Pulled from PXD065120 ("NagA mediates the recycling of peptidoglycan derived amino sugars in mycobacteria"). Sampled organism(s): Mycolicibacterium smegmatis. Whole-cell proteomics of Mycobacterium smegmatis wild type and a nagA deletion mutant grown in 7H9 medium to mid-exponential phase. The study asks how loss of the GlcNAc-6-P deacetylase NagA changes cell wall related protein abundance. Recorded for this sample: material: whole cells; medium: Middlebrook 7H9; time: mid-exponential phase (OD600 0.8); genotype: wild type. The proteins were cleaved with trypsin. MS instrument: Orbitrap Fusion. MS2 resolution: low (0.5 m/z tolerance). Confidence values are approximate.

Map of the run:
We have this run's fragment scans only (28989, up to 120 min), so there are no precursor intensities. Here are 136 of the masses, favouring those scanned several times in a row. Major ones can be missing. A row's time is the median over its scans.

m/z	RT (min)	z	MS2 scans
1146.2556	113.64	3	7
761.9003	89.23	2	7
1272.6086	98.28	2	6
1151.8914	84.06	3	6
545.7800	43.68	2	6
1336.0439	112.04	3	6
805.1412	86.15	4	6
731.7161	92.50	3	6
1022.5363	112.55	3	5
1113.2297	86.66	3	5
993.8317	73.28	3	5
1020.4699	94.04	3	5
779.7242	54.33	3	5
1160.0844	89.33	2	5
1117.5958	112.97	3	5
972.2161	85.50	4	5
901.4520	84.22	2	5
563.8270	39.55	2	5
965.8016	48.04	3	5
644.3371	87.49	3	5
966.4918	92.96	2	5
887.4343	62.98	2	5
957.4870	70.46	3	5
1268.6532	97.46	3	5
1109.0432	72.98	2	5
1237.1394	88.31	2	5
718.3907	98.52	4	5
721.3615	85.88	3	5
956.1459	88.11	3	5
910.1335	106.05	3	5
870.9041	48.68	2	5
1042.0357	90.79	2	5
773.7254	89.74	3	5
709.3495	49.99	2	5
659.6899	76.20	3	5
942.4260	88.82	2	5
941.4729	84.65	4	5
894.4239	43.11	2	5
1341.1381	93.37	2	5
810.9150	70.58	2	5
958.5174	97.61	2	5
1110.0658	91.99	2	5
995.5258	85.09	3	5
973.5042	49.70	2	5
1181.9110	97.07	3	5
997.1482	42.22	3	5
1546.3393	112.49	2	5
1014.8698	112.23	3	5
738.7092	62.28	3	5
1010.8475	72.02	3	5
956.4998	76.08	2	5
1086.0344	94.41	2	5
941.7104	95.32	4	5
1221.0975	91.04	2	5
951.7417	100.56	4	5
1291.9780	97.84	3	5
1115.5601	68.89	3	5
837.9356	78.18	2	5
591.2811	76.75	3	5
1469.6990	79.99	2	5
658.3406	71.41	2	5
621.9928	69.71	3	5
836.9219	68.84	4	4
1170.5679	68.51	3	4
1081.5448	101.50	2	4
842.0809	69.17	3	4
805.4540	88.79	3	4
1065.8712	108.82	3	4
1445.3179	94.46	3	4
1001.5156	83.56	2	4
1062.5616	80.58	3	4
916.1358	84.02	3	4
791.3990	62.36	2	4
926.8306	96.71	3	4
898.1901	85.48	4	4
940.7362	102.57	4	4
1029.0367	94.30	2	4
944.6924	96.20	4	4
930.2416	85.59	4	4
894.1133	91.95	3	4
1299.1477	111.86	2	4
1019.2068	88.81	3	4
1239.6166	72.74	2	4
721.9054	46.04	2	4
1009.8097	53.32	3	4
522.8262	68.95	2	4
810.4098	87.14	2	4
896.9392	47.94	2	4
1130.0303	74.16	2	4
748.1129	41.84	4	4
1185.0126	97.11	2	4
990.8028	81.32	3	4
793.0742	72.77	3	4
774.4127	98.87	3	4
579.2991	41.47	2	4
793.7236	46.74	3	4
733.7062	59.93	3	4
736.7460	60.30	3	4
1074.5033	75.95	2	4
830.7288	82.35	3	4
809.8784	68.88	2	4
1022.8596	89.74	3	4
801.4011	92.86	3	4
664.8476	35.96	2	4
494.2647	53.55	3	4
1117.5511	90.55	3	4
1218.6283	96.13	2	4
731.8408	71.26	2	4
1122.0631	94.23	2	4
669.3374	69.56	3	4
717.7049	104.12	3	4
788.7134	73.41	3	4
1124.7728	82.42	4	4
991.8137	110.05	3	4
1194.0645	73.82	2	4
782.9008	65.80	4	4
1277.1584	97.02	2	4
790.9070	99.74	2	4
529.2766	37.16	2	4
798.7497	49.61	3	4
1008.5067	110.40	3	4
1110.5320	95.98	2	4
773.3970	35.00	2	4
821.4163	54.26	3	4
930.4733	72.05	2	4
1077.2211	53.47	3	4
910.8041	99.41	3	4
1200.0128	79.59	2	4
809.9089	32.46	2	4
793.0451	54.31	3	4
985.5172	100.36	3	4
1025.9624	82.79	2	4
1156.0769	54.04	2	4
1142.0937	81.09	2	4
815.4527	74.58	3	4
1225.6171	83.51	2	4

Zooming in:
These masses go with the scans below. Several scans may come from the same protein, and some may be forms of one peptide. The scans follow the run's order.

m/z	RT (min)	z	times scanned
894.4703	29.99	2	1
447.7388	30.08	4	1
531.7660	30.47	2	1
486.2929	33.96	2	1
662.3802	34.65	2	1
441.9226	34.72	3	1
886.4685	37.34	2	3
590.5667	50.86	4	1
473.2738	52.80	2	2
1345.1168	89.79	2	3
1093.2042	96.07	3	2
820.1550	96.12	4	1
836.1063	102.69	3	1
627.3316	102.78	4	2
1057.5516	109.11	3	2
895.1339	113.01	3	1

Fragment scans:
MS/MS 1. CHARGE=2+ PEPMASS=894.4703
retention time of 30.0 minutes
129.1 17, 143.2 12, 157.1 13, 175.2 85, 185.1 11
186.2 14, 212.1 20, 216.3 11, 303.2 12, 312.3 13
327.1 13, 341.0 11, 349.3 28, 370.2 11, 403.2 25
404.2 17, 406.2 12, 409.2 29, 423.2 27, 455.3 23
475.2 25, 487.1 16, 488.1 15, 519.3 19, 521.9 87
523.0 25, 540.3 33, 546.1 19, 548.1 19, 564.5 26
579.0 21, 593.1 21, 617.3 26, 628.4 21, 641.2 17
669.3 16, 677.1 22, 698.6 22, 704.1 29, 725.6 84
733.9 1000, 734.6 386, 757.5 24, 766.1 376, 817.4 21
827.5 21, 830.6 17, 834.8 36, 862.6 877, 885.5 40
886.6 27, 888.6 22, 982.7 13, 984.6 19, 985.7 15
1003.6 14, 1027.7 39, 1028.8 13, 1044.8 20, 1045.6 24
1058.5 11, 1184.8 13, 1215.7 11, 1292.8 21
Peak identities: 175.2 y1+, 409.2 y3+, 834.8 y7+, 1044.8 y9+, 766.1 y14++, 540.3 b6+, 817.4 y7-NH3+, 1027.7 y9-NH3+, 521.9 b6-H2O+, 885.5 parent-H2O++, 1028.8 y9-NH3+ M+1
Plausible peptides:
* AADPNAGM[Oxidation]PLAVVRPHR (0.99)
Source protein: Glycolate oxidase FAD-linked subunit (MSMEI_4909, I7FRG0)

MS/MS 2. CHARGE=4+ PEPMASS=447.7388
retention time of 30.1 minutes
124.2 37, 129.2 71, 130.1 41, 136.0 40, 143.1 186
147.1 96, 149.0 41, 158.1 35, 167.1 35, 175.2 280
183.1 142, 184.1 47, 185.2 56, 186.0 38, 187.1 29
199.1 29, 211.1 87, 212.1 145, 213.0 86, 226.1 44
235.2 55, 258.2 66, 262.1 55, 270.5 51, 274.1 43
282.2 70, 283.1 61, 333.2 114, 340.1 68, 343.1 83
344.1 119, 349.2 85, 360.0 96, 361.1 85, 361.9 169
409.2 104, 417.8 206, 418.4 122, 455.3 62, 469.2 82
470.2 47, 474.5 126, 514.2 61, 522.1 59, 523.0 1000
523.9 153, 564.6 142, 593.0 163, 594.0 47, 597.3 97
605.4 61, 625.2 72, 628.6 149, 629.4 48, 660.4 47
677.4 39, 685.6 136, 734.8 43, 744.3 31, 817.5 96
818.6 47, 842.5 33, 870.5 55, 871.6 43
Peak identities: 175.2 y1+, 409.2 y3+, 417.8 y7++, 474.5 y8++, 523.0 y9++, 349.2 y9+++, 660.4 y12++, 143.1 b2+, 258.2 b3+, 469.2 b5+, 597.3 b7+, 744.3 b8+, 158.1 y1-NH3+, 817.5 y7-NH3+, 818.6 y7-NH3+ M+1
Plausible peptides:
* AADPNAGM[Oxidation]PLAVVRPHR (0.99)
Source protein: Glycolate oxidase FAD-linked subunit (MSMEI_4909, I7FRG0)

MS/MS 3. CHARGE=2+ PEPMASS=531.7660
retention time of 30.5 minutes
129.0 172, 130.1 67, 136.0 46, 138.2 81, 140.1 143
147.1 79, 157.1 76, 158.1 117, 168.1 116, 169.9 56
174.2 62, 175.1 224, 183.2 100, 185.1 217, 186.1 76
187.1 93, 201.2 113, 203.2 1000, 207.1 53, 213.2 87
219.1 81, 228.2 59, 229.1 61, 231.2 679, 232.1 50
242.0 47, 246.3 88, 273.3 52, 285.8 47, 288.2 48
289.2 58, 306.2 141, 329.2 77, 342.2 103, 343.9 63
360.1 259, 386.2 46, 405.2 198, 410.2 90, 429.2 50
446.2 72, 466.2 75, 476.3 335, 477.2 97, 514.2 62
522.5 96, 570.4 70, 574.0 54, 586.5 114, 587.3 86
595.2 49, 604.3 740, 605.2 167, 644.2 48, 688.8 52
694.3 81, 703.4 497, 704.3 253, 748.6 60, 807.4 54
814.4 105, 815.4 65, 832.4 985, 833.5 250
Peak identities: 175.1 y1+, 306.2 y2+, 405.2 y3+, 476.3 y4+, 604.3 y5+, 703.4 y6+, 832.4 y7+, 231.2 b2+, 360.1 b3+, 157.1 y1-H2O+, 158.1 y1-NH3+, 288.2 y2-H2O+, 289.2 y2-NH3+, 814.4 y7-H2O+, 213.2 b2-H2O+, 342.2 b3-H2O+, 203.2 a2+, 477.2 y4+ M+1, 605.2 y5+ M+1, 704.3 y6+ M+1, 833.5 y7+ M+1
Plausible peptides:
* TEEVQAVMR (0.99)
Source protein: Glycolate oxidase FAD-linked subunit (MSMEI_4909, I7FRG0)

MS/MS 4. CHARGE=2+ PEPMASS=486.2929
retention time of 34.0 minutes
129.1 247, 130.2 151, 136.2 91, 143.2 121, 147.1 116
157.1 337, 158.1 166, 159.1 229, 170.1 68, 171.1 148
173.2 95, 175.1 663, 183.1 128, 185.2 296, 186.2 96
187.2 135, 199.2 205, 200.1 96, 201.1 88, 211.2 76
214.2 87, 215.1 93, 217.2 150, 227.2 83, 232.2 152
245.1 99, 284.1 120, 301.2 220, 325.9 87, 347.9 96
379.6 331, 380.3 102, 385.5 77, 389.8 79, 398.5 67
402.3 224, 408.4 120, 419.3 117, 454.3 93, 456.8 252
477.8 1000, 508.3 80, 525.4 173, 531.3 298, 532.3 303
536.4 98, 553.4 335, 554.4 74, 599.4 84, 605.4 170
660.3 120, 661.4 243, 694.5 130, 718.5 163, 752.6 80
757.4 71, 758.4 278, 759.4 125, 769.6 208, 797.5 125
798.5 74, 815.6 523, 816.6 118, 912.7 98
Peak identities: 175.1 y1+, 419.3 y3+, 605.4 y5+, 718.5 y6+, 815.6 y7+, 408.4 y7++, 454.3 b4+, 553.4 b5+, 797.5 b7+, 157.1 y1-H2O+, 402.3 y3-NH3+, 536.4 b5-NH3+, 129.1 a1+, 525.4 a5+, 554.4 b5+ M+1, 816.6 y7+ M+1
Plausible peptides:
* RPLSVPFR (0.99)
Source protein: Steroid C26-monooxygenase (cyp130, I7FJ56)

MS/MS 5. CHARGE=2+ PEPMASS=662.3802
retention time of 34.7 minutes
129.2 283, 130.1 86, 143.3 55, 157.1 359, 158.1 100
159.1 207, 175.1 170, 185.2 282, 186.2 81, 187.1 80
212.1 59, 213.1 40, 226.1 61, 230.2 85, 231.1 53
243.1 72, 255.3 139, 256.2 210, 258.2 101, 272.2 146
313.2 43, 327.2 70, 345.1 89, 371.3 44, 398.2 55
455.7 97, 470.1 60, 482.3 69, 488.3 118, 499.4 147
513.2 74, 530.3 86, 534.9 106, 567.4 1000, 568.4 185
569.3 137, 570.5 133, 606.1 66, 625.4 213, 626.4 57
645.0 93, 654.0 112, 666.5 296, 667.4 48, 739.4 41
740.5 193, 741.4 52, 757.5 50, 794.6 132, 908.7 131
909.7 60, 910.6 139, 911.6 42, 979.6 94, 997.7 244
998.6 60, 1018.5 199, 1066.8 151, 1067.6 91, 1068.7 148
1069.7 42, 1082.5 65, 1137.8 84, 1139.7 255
Peak identities: 175.1 y1+, 272.2 y2+, 371.3 y3+, 567.4 y5+, 666.5 y6+, 794.6 y7+, 908.7 y8+, 979.6 y9+, 1066.8 y10+, 1137.8 y11+, 258.2 b2+, 345.1 b3+, 530.3 b5+, 757.5 b7+, 157.1 y1-H2O+, 255.3 y2-NH3+, 327.2 b3-H2O+, 398.2 b4-H2O+, 513.2 b5-NH3+, 739.4 b7-H2O+, 740.5 b7-NH3+, 230.2 a2+, 568.4 y5+ M+1, 667.4 y6+ M+1, 741.4 b7-NH3+ M+1, 909.7 y8+ M+1, 1067.6 y10+ M+1
Plausible peptides:
* WASANKVPVVPR (0.99)
Source protein: Glycolate oxidase FAD-linked subunit (MSMEI_4909, I7FRG0)

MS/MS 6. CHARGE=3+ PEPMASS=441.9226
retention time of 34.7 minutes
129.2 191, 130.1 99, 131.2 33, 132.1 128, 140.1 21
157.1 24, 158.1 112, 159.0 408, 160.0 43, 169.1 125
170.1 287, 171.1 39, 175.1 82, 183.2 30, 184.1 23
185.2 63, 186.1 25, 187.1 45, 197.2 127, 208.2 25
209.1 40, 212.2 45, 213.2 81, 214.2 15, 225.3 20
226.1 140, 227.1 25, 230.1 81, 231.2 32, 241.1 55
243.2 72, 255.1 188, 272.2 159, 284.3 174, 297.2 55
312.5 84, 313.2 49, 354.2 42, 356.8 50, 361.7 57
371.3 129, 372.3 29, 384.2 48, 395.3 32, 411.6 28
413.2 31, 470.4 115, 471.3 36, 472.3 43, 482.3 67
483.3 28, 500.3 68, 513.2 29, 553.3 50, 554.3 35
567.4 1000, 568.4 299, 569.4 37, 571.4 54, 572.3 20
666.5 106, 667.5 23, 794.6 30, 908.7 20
Same neutral mass as scan 5, in a different charge state and at about the same time. Shared peaks include scan 5's y1+, y2+, y3+, y5+, y6+, y7+ and y8+.
Peak identities: 175.1 y1+, 272.2 y2+, 371.3 y3+, 470.4 y4+, 567.4 y5+, 284.3 y5++, 666.5 y6+, 794.6 y7+, 908.7 y8+, 157.1 y1-H2O+, 158.1 y1-NH3+, 255.1 y2-NH3+, 354.2 y3-NH3+, 230.1 a2+, 159.0 W immonium, 372.3 y3+ M+1, 471.3 y4+ M+1, 568.4 y5+ M+1, 667.5 y6+ M+1
Plausible peptides:
* WASANKVPVVPR (0.99)
Source protein: Glycolate oxidase FAD-linked subunit (MSMEI_4909, I7FRG0)

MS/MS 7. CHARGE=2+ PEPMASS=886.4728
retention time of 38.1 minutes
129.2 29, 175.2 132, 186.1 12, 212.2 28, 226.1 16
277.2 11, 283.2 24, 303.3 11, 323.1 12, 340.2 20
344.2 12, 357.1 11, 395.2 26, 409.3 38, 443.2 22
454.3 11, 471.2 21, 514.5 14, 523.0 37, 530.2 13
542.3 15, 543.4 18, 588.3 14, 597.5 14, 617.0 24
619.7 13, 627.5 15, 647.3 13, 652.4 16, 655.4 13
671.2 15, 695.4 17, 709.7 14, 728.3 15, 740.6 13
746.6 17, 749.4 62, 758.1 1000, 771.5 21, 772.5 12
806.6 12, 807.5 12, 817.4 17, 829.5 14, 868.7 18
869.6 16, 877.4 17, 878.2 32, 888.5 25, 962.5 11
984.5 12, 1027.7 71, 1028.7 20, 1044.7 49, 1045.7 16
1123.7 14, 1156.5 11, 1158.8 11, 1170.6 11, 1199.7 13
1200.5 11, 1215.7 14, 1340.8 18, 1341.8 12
Compared with scan 1, the neutral mass is about 15.99 Da lighter. Shared peaks include scan 1's y1+, y3+ and y9+. Shifted by that mass, divided by the ion's charge: that scan's y14++ to 758.1.
Peak identities: 175.2 y1+, 409.3 y3+, 1044.7 y9+, 523.0 y9++, 617.0 y11++, 758.1 y14++, 1027.7 y9-NH3+, 1028.7 y9-NH3+ M+1, 1045.7 y9+ M+1
Plausible peptides:
* AADPNAGMPLAVVRPHR (0.99)
Source protein: Glycolate oxidase FAD-linked subunit (MSMEI_4909, I7FRG0)

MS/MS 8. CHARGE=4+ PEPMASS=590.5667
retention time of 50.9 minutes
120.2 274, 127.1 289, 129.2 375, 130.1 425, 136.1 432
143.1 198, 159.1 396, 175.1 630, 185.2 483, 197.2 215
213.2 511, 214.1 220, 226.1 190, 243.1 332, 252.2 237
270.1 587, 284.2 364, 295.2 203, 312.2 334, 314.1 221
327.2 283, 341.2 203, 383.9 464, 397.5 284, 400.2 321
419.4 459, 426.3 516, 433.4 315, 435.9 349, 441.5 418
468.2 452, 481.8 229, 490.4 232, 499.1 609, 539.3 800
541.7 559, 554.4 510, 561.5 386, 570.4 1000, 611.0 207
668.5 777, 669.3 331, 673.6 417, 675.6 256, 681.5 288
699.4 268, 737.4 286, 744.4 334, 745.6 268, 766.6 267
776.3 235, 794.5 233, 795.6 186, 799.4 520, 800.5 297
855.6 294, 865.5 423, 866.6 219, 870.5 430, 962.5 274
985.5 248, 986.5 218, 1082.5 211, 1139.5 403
Peak identities: 175.1 y1+, 312.2 y2+, 426.3 y3+, 539.3 y4+, 270.1 y4++, 668.5 y5+, 799.4 y6+, 400.2 y6++, 870.5 y7+, 435.9 y7++, 985.5 y8+, 1082.5 y9+, 1139.5 y10+, 570.4 y10++, 499.1 y13+++, 681.5 b5+, 341.2 b5++, 794.5 b6+, 865.5 b7+, 433.4 b7++, 490.4 b8++, 554.4 b9++, 611.0 b10++, 295.2 y2-NH3+, 962.5 b8-NH3+, 159.1 W immonium, 669.3 y5+ M+1, 800.5 y6+ M+1, 866.6 b7+ M+1
Plausible peptides:
* LKRPWLANQIGPDAMELNHR (0.99)
Source protein: Glycolate oxidase FAD-linked subunit (MSMEI_4909, I7FRG0)

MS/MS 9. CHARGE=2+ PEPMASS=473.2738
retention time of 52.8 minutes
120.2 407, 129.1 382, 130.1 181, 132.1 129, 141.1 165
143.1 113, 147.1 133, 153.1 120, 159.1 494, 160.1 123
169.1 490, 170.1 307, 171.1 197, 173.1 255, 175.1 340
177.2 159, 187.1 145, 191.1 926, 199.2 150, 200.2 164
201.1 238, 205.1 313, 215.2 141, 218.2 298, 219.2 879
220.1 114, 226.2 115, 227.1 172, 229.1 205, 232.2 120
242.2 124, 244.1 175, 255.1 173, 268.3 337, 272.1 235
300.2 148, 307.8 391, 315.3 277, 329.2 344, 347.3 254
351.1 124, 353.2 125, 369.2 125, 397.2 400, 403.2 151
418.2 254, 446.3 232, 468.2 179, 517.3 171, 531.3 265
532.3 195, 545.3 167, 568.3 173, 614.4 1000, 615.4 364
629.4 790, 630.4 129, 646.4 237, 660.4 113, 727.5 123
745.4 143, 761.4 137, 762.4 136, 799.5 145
Peak identities: 147.1 y1+, 218.2 y2+, 347.3 y3+, 446.3 y4+, 517.3 y5+, 614.4 y6+, 307.8 y6++, 727.5 y7+, 219.2 b2+, 799.5 b8+, 129.1 y1-H2O+, 200.2 y2-H2O+, 191.1 a2+, 201.1 b2-H2O+ or y2-NH3+, 615.4 y6+ M+1
Plausible peptides:
* FAIPAVEAK (0.99)
Source protein: Glycolate oxidase FAD-linked subunit (MSMEI_4909, I7FRG0)

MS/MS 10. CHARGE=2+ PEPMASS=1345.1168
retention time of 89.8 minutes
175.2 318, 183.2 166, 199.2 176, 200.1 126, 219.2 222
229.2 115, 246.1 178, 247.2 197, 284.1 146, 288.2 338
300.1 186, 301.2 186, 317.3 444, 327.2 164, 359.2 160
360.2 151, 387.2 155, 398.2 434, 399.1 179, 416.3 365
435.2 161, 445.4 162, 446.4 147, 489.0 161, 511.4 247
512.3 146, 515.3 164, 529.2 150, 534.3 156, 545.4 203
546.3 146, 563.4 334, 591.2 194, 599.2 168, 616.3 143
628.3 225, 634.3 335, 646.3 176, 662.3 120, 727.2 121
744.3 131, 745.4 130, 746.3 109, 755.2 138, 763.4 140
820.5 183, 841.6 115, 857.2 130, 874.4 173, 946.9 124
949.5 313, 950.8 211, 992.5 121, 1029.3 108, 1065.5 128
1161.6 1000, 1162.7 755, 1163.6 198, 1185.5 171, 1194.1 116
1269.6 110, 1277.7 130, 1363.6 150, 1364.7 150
Peak identities: 175.2 y1+, 246.1 y2+, 317.3 y3+, 416.3 y4+, 563.4 y5+, 634.3 y6+, 820.5 y8+, 949.5 y9+, 1161.6 y11+, 1363.6 y13+, 247.2 b2+, 534.3 b5+, 591.2 b6+, 662.3 b7+, 398.2 y4-H2O+, 545.4 y5-H2O+, 874.4 b9-H2O+, 219.2 a2+, 229.2 b2-H2O+ or y2-NH3+, 763.4 b8+ or y7+, 1162.7 y11+ M+1, 1364.7 y13+ M+1
Plausible peptides:
* VFSEAGATEVFSTSDPDEGEAFVAAR (0.99)
Source protein: Glycolate oxidase FAD-linked subunit (MSMEI_4909, I7FRG0)

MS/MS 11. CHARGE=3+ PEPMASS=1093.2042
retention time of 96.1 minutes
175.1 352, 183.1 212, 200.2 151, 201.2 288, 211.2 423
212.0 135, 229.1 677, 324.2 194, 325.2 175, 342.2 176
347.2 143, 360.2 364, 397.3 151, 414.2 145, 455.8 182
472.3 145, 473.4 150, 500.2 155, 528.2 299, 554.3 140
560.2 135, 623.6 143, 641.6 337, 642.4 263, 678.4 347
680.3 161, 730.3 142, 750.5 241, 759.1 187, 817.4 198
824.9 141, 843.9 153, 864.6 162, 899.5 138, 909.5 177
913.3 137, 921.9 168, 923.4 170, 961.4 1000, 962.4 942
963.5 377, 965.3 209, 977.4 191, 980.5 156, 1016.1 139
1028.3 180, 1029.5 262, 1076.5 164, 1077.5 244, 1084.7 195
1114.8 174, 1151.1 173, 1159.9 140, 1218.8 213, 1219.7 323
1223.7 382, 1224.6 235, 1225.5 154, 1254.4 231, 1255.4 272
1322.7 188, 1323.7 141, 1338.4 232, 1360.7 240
Peak identities: 175.1 y1+, 347.2 y3+, 678.4 y6+, 397.3 y7++, 864.6 y8+, 961.4 y9+, 1076.5 y10+, 1322.7 y12+, 229.1 b2+, 360.2 b3+, 473.4 b4+, 560.2 b5+, 980.5 b9+, 921.9 b18++, 211.2 b2-H2O+, 342.2 b3-H2O+, 201.2 a2+, 1028.3 y19++ or b20++, 1223.7 y11+ or b12+, 1323.7 y12+ M+1
Plausible peptides:
* EVMISVIAHAGDGNTHPLIVFDPADEAMTAR (0.99)
Source protein: Glycolate oxidase FAD-linked subunit (MSMEI_4909, I7FRG0)

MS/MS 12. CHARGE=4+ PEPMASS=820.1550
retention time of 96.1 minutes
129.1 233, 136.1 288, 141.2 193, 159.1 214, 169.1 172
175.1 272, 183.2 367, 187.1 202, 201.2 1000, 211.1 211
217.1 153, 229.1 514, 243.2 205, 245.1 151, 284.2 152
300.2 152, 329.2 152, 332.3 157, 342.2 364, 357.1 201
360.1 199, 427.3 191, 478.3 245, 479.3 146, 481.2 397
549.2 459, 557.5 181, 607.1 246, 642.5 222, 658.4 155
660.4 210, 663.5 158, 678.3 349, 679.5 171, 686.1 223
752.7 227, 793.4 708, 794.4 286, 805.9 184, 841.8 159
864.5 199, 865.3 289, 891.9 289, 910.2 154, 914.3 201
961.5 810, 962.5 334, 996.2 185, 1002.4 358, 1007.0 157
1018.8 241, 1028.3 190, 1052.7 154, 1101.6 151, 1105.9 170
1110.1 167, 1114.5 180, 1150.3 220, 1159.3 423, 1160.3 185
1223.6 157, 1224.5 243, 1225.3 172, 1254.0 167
Same neutral mass as scan 11, at another charge and at about the same time. The peaks in common include that scan's b2+, b3+, y1+, y6+, y8+ and y9+.
Peak identities: 175.1 y1+, 478.3 y4+, 549.2 y5+, 678.3 y6+, 793.4 y7+, 864.5 y8+, 961.5 y9+, 481.2 y9++, 891.9 y16++, 1114.5 y21++, 229.1 b2+, 360.1 b3+, 1101.6 b21++, 1159.3 b22++, 329.2 y3-H2O+, 660.4 y6-H2O+, 211.1 b2-H2O+, 342.2 b3-H2O+, 201.2 a2+, 1028.3 b20++ or y19++, 1223.6 b12+ or y11+, 679.5 y6+ M+1, 794.4 y7+ M+1, 962.5 y9+ M+1
Plausible peptides:
* EVMISVIAHAGDGNTHPLIVFDPADEAMTAR (0.99)
Source protein: Glycolate oxidase FAD-linked subunit (MSMEI_4909, I7FRG0)

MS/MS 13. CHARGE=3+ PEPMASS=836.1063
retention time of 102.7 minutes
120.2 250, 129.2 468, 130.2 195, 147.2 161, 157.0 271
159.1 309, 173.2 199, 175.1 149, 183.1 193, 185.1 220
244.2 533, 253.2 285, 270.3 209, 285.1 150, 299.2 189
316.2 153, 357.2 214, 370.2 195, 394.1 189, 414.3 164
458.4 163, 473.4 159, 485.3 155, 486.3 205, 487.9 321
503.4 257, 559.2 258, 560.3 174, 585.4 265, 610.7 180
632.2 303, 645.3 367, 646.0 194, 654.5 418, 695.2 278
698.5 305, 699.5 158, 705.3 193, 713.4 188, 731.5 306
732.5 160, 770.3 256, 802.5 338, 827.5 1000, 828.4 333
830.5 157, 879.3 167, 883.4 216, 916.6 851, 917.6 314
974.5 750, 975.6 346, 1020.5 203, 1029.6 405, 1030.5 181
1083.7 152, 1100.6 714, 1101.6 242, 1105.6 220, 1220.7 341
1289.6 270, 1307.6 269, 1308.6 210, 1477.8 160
Peak identities: 147.2 y1+, 503.4 y4+, 632.2 y5+, 731.5 y6+, 802.5 y7+, 916.6 y8+, 1029.6 y9+, 1100.6 y10+, 270.3 b2+, 585.4 b5+, 698.5 b6+, 827.5 b7+, 414.3 b7++, 974.5 b8+, 487.9 b8++, 1105.6 b9+, 1220.7 b10+, 610.7 b10++, 1307.6 b11+, 654.5 b11++, 1477.8 b13+, 129.2 y1-H2O+, 370.2 y3-H2O+, 485.3 y4-H2O+, 486.3 y4-NH3+, 713.4 y6-H2O+, 1083.7 y10-NH3+, 253.2 b2-NH3+, 1289.6 b11-H2O+, 830.5 parent-H2O+++, 120.2 F immonium, 699.5 b6+ M+1, 732.5 y6+ M+1, 828.4 b7+ M+1, 917.6 y8+ M+1, 975.6 b8+ M+1, 1030.5 y9+ M+1, 1101.6 y10+ M+1, 1308.6 b11+ M+1
Plausible peptides:
* IRPSMLEFMDSVAINAVEDKLK (0.99)
Source protein: Glycolate oxidase FAD-linked subunit (MSMEI_4909, I7FRG0)

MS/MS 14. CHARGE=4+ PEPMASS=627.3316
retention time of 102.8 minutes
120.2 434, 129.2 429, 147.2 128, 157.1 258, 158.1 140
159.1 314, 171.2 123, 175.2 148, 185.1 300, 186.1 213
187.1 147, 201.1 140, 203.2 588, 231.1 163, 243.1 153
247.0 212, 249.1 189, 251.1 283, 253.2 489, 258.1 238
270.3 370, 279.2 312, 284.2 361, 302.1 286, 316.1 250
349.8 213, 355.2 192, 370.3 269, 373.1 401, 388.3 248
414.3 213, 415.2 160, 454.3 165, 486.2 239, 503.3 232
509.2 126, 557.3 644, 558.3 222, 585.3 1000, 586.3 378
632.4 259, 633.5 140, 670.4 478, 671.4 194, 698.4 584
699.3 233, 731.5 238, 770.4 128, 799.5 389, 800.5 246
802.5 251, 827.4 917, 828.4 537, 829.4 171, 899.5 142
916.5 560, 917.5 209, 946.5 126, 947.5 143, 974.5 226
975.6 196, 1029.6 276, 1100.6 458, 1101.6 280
Same neutral mass as scan 13, in a different charge state and at about the same time. Recurring here: scan 13's y1+, y4+, y5+, y6+, y7+, y8+, y9+ and y10+.
Peak identities: 147.2 y1+, 388.3 y3+, 503.3 y4+, 632.4 y5+, 731.5 y6+, 802.5 y7+, 916.5 y8+, 1029.6 y9+, 1100.6 y10+, 270.3 b2+, 454.3 b4+, 585.3 b5+, 698.4 b6+, 349.8 b6++, 827.4 b7+, 414.3 b7++, 974.5 b8+, 129.2 y1-H2O+, 899.5 y8-NH3+, 253.2 b2-NH3+, 946.5 a8+, 120.2 F immonium, 586.3 b5+ M+1, 633.5 y5+ M+1, 699.3 b6+ M+1, 828.4 b7+ M+1, 917.5 y8+ M+1, 1101.6 y10+ M+1
Plausible peptides:
* IRPSMLEFMDSVAINAVEDKLK (0.99)
Source protein: Glycolate oxidase FAD-linked subunit (MSMEI_4909, I7FRG0)

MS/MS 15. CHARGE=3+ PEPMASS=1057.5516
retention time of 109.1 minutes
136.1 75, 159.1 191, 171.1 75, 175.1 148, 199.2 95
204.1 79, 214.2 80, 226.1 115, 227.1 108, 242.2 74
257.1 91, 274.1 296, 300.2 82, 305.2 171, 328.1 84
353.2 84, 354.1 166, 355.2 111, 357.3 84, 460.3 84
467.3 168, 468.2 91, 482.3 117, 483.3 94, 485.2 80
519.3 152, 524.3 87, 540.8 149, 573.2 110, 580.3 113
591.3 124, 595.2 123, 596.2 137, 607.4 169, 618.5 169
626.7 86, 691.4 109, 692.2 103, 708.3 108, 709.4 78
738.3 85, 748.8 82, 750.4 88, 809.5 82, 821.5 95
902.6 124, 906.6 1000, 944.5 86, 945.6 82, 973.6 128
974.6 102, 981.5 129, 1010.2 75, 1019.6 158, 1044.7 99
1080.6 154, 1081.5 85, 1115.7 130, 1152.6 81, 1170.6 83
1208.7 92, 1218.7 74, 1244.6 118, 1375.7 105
Peak identities: 204.1 y2+, 305.2 y3+, 519.3 y5+, 618.5 y6+, 902.6 y9+, 973.6 y10+, 1044.7 y11+, 1115.7 y12+, 1244.6 y13+, 1375.7 y27++, 750.4 b7+, 1019.6 b19-H2O++, 1218.7 b24-H2O++, 199.2 a2+, 1080.6 a10+, 974.6 y10+ M+1
Plausible peptides:
* LLPPQNSPC[Carbamidomethyl]TVVATFDSVEAAANAVVTITGK (0.90)
Source protein: Glycolate oxidase FAD-linked subunit (MSMEI_4909, I7FRG0)

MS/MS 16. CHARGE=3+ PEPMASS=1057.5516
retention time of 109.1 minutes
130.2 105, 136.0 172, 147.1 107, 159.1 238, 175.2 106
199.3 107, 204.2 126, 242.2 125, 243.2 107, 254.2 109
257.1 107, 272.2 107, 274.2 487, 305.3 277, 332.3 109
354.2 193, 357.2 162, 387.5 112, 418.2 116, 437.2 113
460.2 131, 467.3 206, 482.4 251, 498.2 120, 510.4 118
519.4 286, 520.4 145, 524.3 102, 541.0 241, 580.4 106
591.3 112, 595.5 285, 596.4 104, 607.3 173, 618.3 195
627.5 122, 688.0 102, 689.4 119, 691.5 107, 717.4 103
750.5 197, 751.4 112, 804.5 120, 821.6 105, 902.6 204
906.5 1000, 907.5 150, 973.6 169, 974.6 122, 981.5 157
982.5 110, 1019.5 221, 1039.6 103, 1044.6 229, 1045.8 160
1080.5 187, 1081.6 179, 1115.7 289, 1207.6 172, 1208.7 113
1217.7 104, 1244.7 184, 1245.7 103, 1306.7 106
The same precursor as scan 15 and at about the same time. Recurring here: scan 15's y3+, y5+, y6+, y9+, y10+, y11+, y12+ and y13+.
Peak identities: 147.1 y1+, 204.2 y2+, 305.3 y3+, 418.2 y4+, 519.4 y5+, 618.3 y6+, 717.4 y7+, 902.6 y9+, 973.6 y10+, 1044.6 y11+, 1115.7 y12+, 1244.7 y13+, 750.5 b7+, 1207.6 b11+, 1306.7 b12+, 804.5 b15-H2O++, 1019.5 b19-H2O++, 199.3 a2+, 1080.5 a10+, 751.4 b7+ M+1, 974.6 y10+ M+1, 1045.8 y11+ M+1, 1208.7 b11+ M+1, 1245.7 y13+ M+1
Plausible peptides:
* LLPPQNSPC[Carbamidomethyl]TVVATFDSVEAAANAVVTITGK (0.99)
Source protein: Glycolate oxidase FAD-linked subunit (MSMEI_4909, I7FRG0)

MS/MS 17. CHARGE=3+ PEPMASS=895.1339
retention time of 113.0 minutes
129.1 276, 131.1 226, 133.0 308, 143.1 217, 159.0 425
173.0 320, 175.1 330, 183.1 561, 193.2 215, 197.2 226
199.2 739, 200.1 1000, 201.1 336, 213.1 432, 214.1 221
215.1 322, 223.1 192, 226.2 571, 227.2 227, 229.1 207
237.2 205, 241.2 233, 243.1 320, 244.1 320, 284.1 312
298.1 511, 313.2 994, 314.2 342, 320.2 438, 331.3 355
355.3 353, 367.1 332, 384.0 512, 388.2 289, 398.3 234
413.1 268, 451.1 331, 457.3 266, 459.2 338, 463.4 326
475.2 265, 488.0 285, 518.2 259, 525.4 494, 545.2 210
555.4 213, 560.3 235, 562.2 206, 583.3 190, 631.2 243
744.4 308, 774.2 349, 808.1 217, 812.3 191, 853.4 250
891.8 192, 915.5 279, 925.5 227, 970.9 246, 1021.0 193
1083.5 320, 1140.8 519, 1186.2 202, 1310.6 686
Peak identities: 175.1 y1+, 331.3 y3+, 388.2 y4+, 525.4 y5+, 812.3 y8+, 925.5 y9+, 463.4 y9++, 1083.5 y11+, 1140.8 y12+, 1310.6 y14+, 1186.2 y24++, 200.1 b2+, 313.2 b3+, 560.3 a6+
Plausible peptides:
* AQLAFGEIMELAVGLGGTITGEHGVGR (0.90)
Source protein: Glycolate oxidase FAD-linked subunit (MSMEI_4909, I7FRG0)

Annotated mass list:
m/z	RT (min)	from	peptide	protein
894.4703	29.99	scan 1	AADPNAGM[Oxidation]PLAVVRPHR	Glycolate oxidase FAD-linked subunit (I7FRG0)
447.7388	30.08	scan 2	AADPNAGM[Oxidation]PLAVVRPHR	Glycolate oxidase FAD-linked subunit (I7FRG0)
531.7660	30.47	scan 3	TEEVQAVMR	Glycolate oxidase FAD-linked subunit (I7FRG0)
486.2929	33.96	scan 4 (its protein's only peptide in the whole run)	RPLSVPFR	cyp130 (rests on one peptide)
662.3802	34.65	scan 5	WASANKVPVVPR	Glycolate oxidase FAD-linked subunit (I7FRG0)
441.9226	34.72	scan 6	WASANKVPVVPR	Glycolate oxidase FAD-linked subunit (I7FRG0)
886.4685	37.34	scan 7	AADPNAGMPLAVVRPHR	Glycolate oxidase FAD-linked subunit (I7FRG0)
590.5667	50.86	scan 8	LKRPWLANQIGPDAMELNHR	Glycolate oxidase FAD-linked subunit (I7FRG0)
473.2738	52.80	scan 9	FAIPAVEAK	Glycolate oxidase FAD-linked subunit (I7FRG0)
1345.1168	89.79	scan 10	VFSEAGATEVFSTSDPDEGEAFVAAR	Glycolate oxidase FAD-linked subunit (I7FRG0)
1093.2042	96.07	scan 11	EVMISVIAHAGDGNTHPLIVFDPADEAMTAR	Glycolate oxidase FAD-linked subunit (I7FRG0)
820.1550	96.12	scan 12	EVMISVIAHAGDGNTHPLIVFDPADEAMTAR	Glycolate oxidase FAD-linked subunit (I7FRG0)
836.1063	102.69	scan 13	IRPSMLEFMDSVAINAVEDKLK	Glycolate oxidase FAD-linked subunit (I7FRG0)
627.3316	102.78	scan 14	IRPSMLEFMDSVAINAVEDKLK	Glycolate oxidase FAD-linked subunit (I7FRG0)
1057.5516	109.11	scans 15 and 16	LLPPQNSPC[Carbamidomethyl]TVVATFDSVEAAANAVVTITGK	Glycolate oxidase FAD-linked subunit (I7FRG0)
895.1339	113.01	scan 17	AQLAFGEIMELAVGLGGTITGEHGVGR	Glycolate oxidase FAD-linked subunit (I7FRG0)

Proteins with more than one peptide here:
- Scans 1, 2, 3, 5, 6, 7, 8, 9, 10, 11, 12, 13, 14, 15, 16 and 17: 10 peptides of Glycolate oxidase FAD-linked subunit (MSMEI_4909, I7FRG0). These scans cover residues 33-70, 212-264, 296-321, 323-331 and 361-438 of its 455 residues.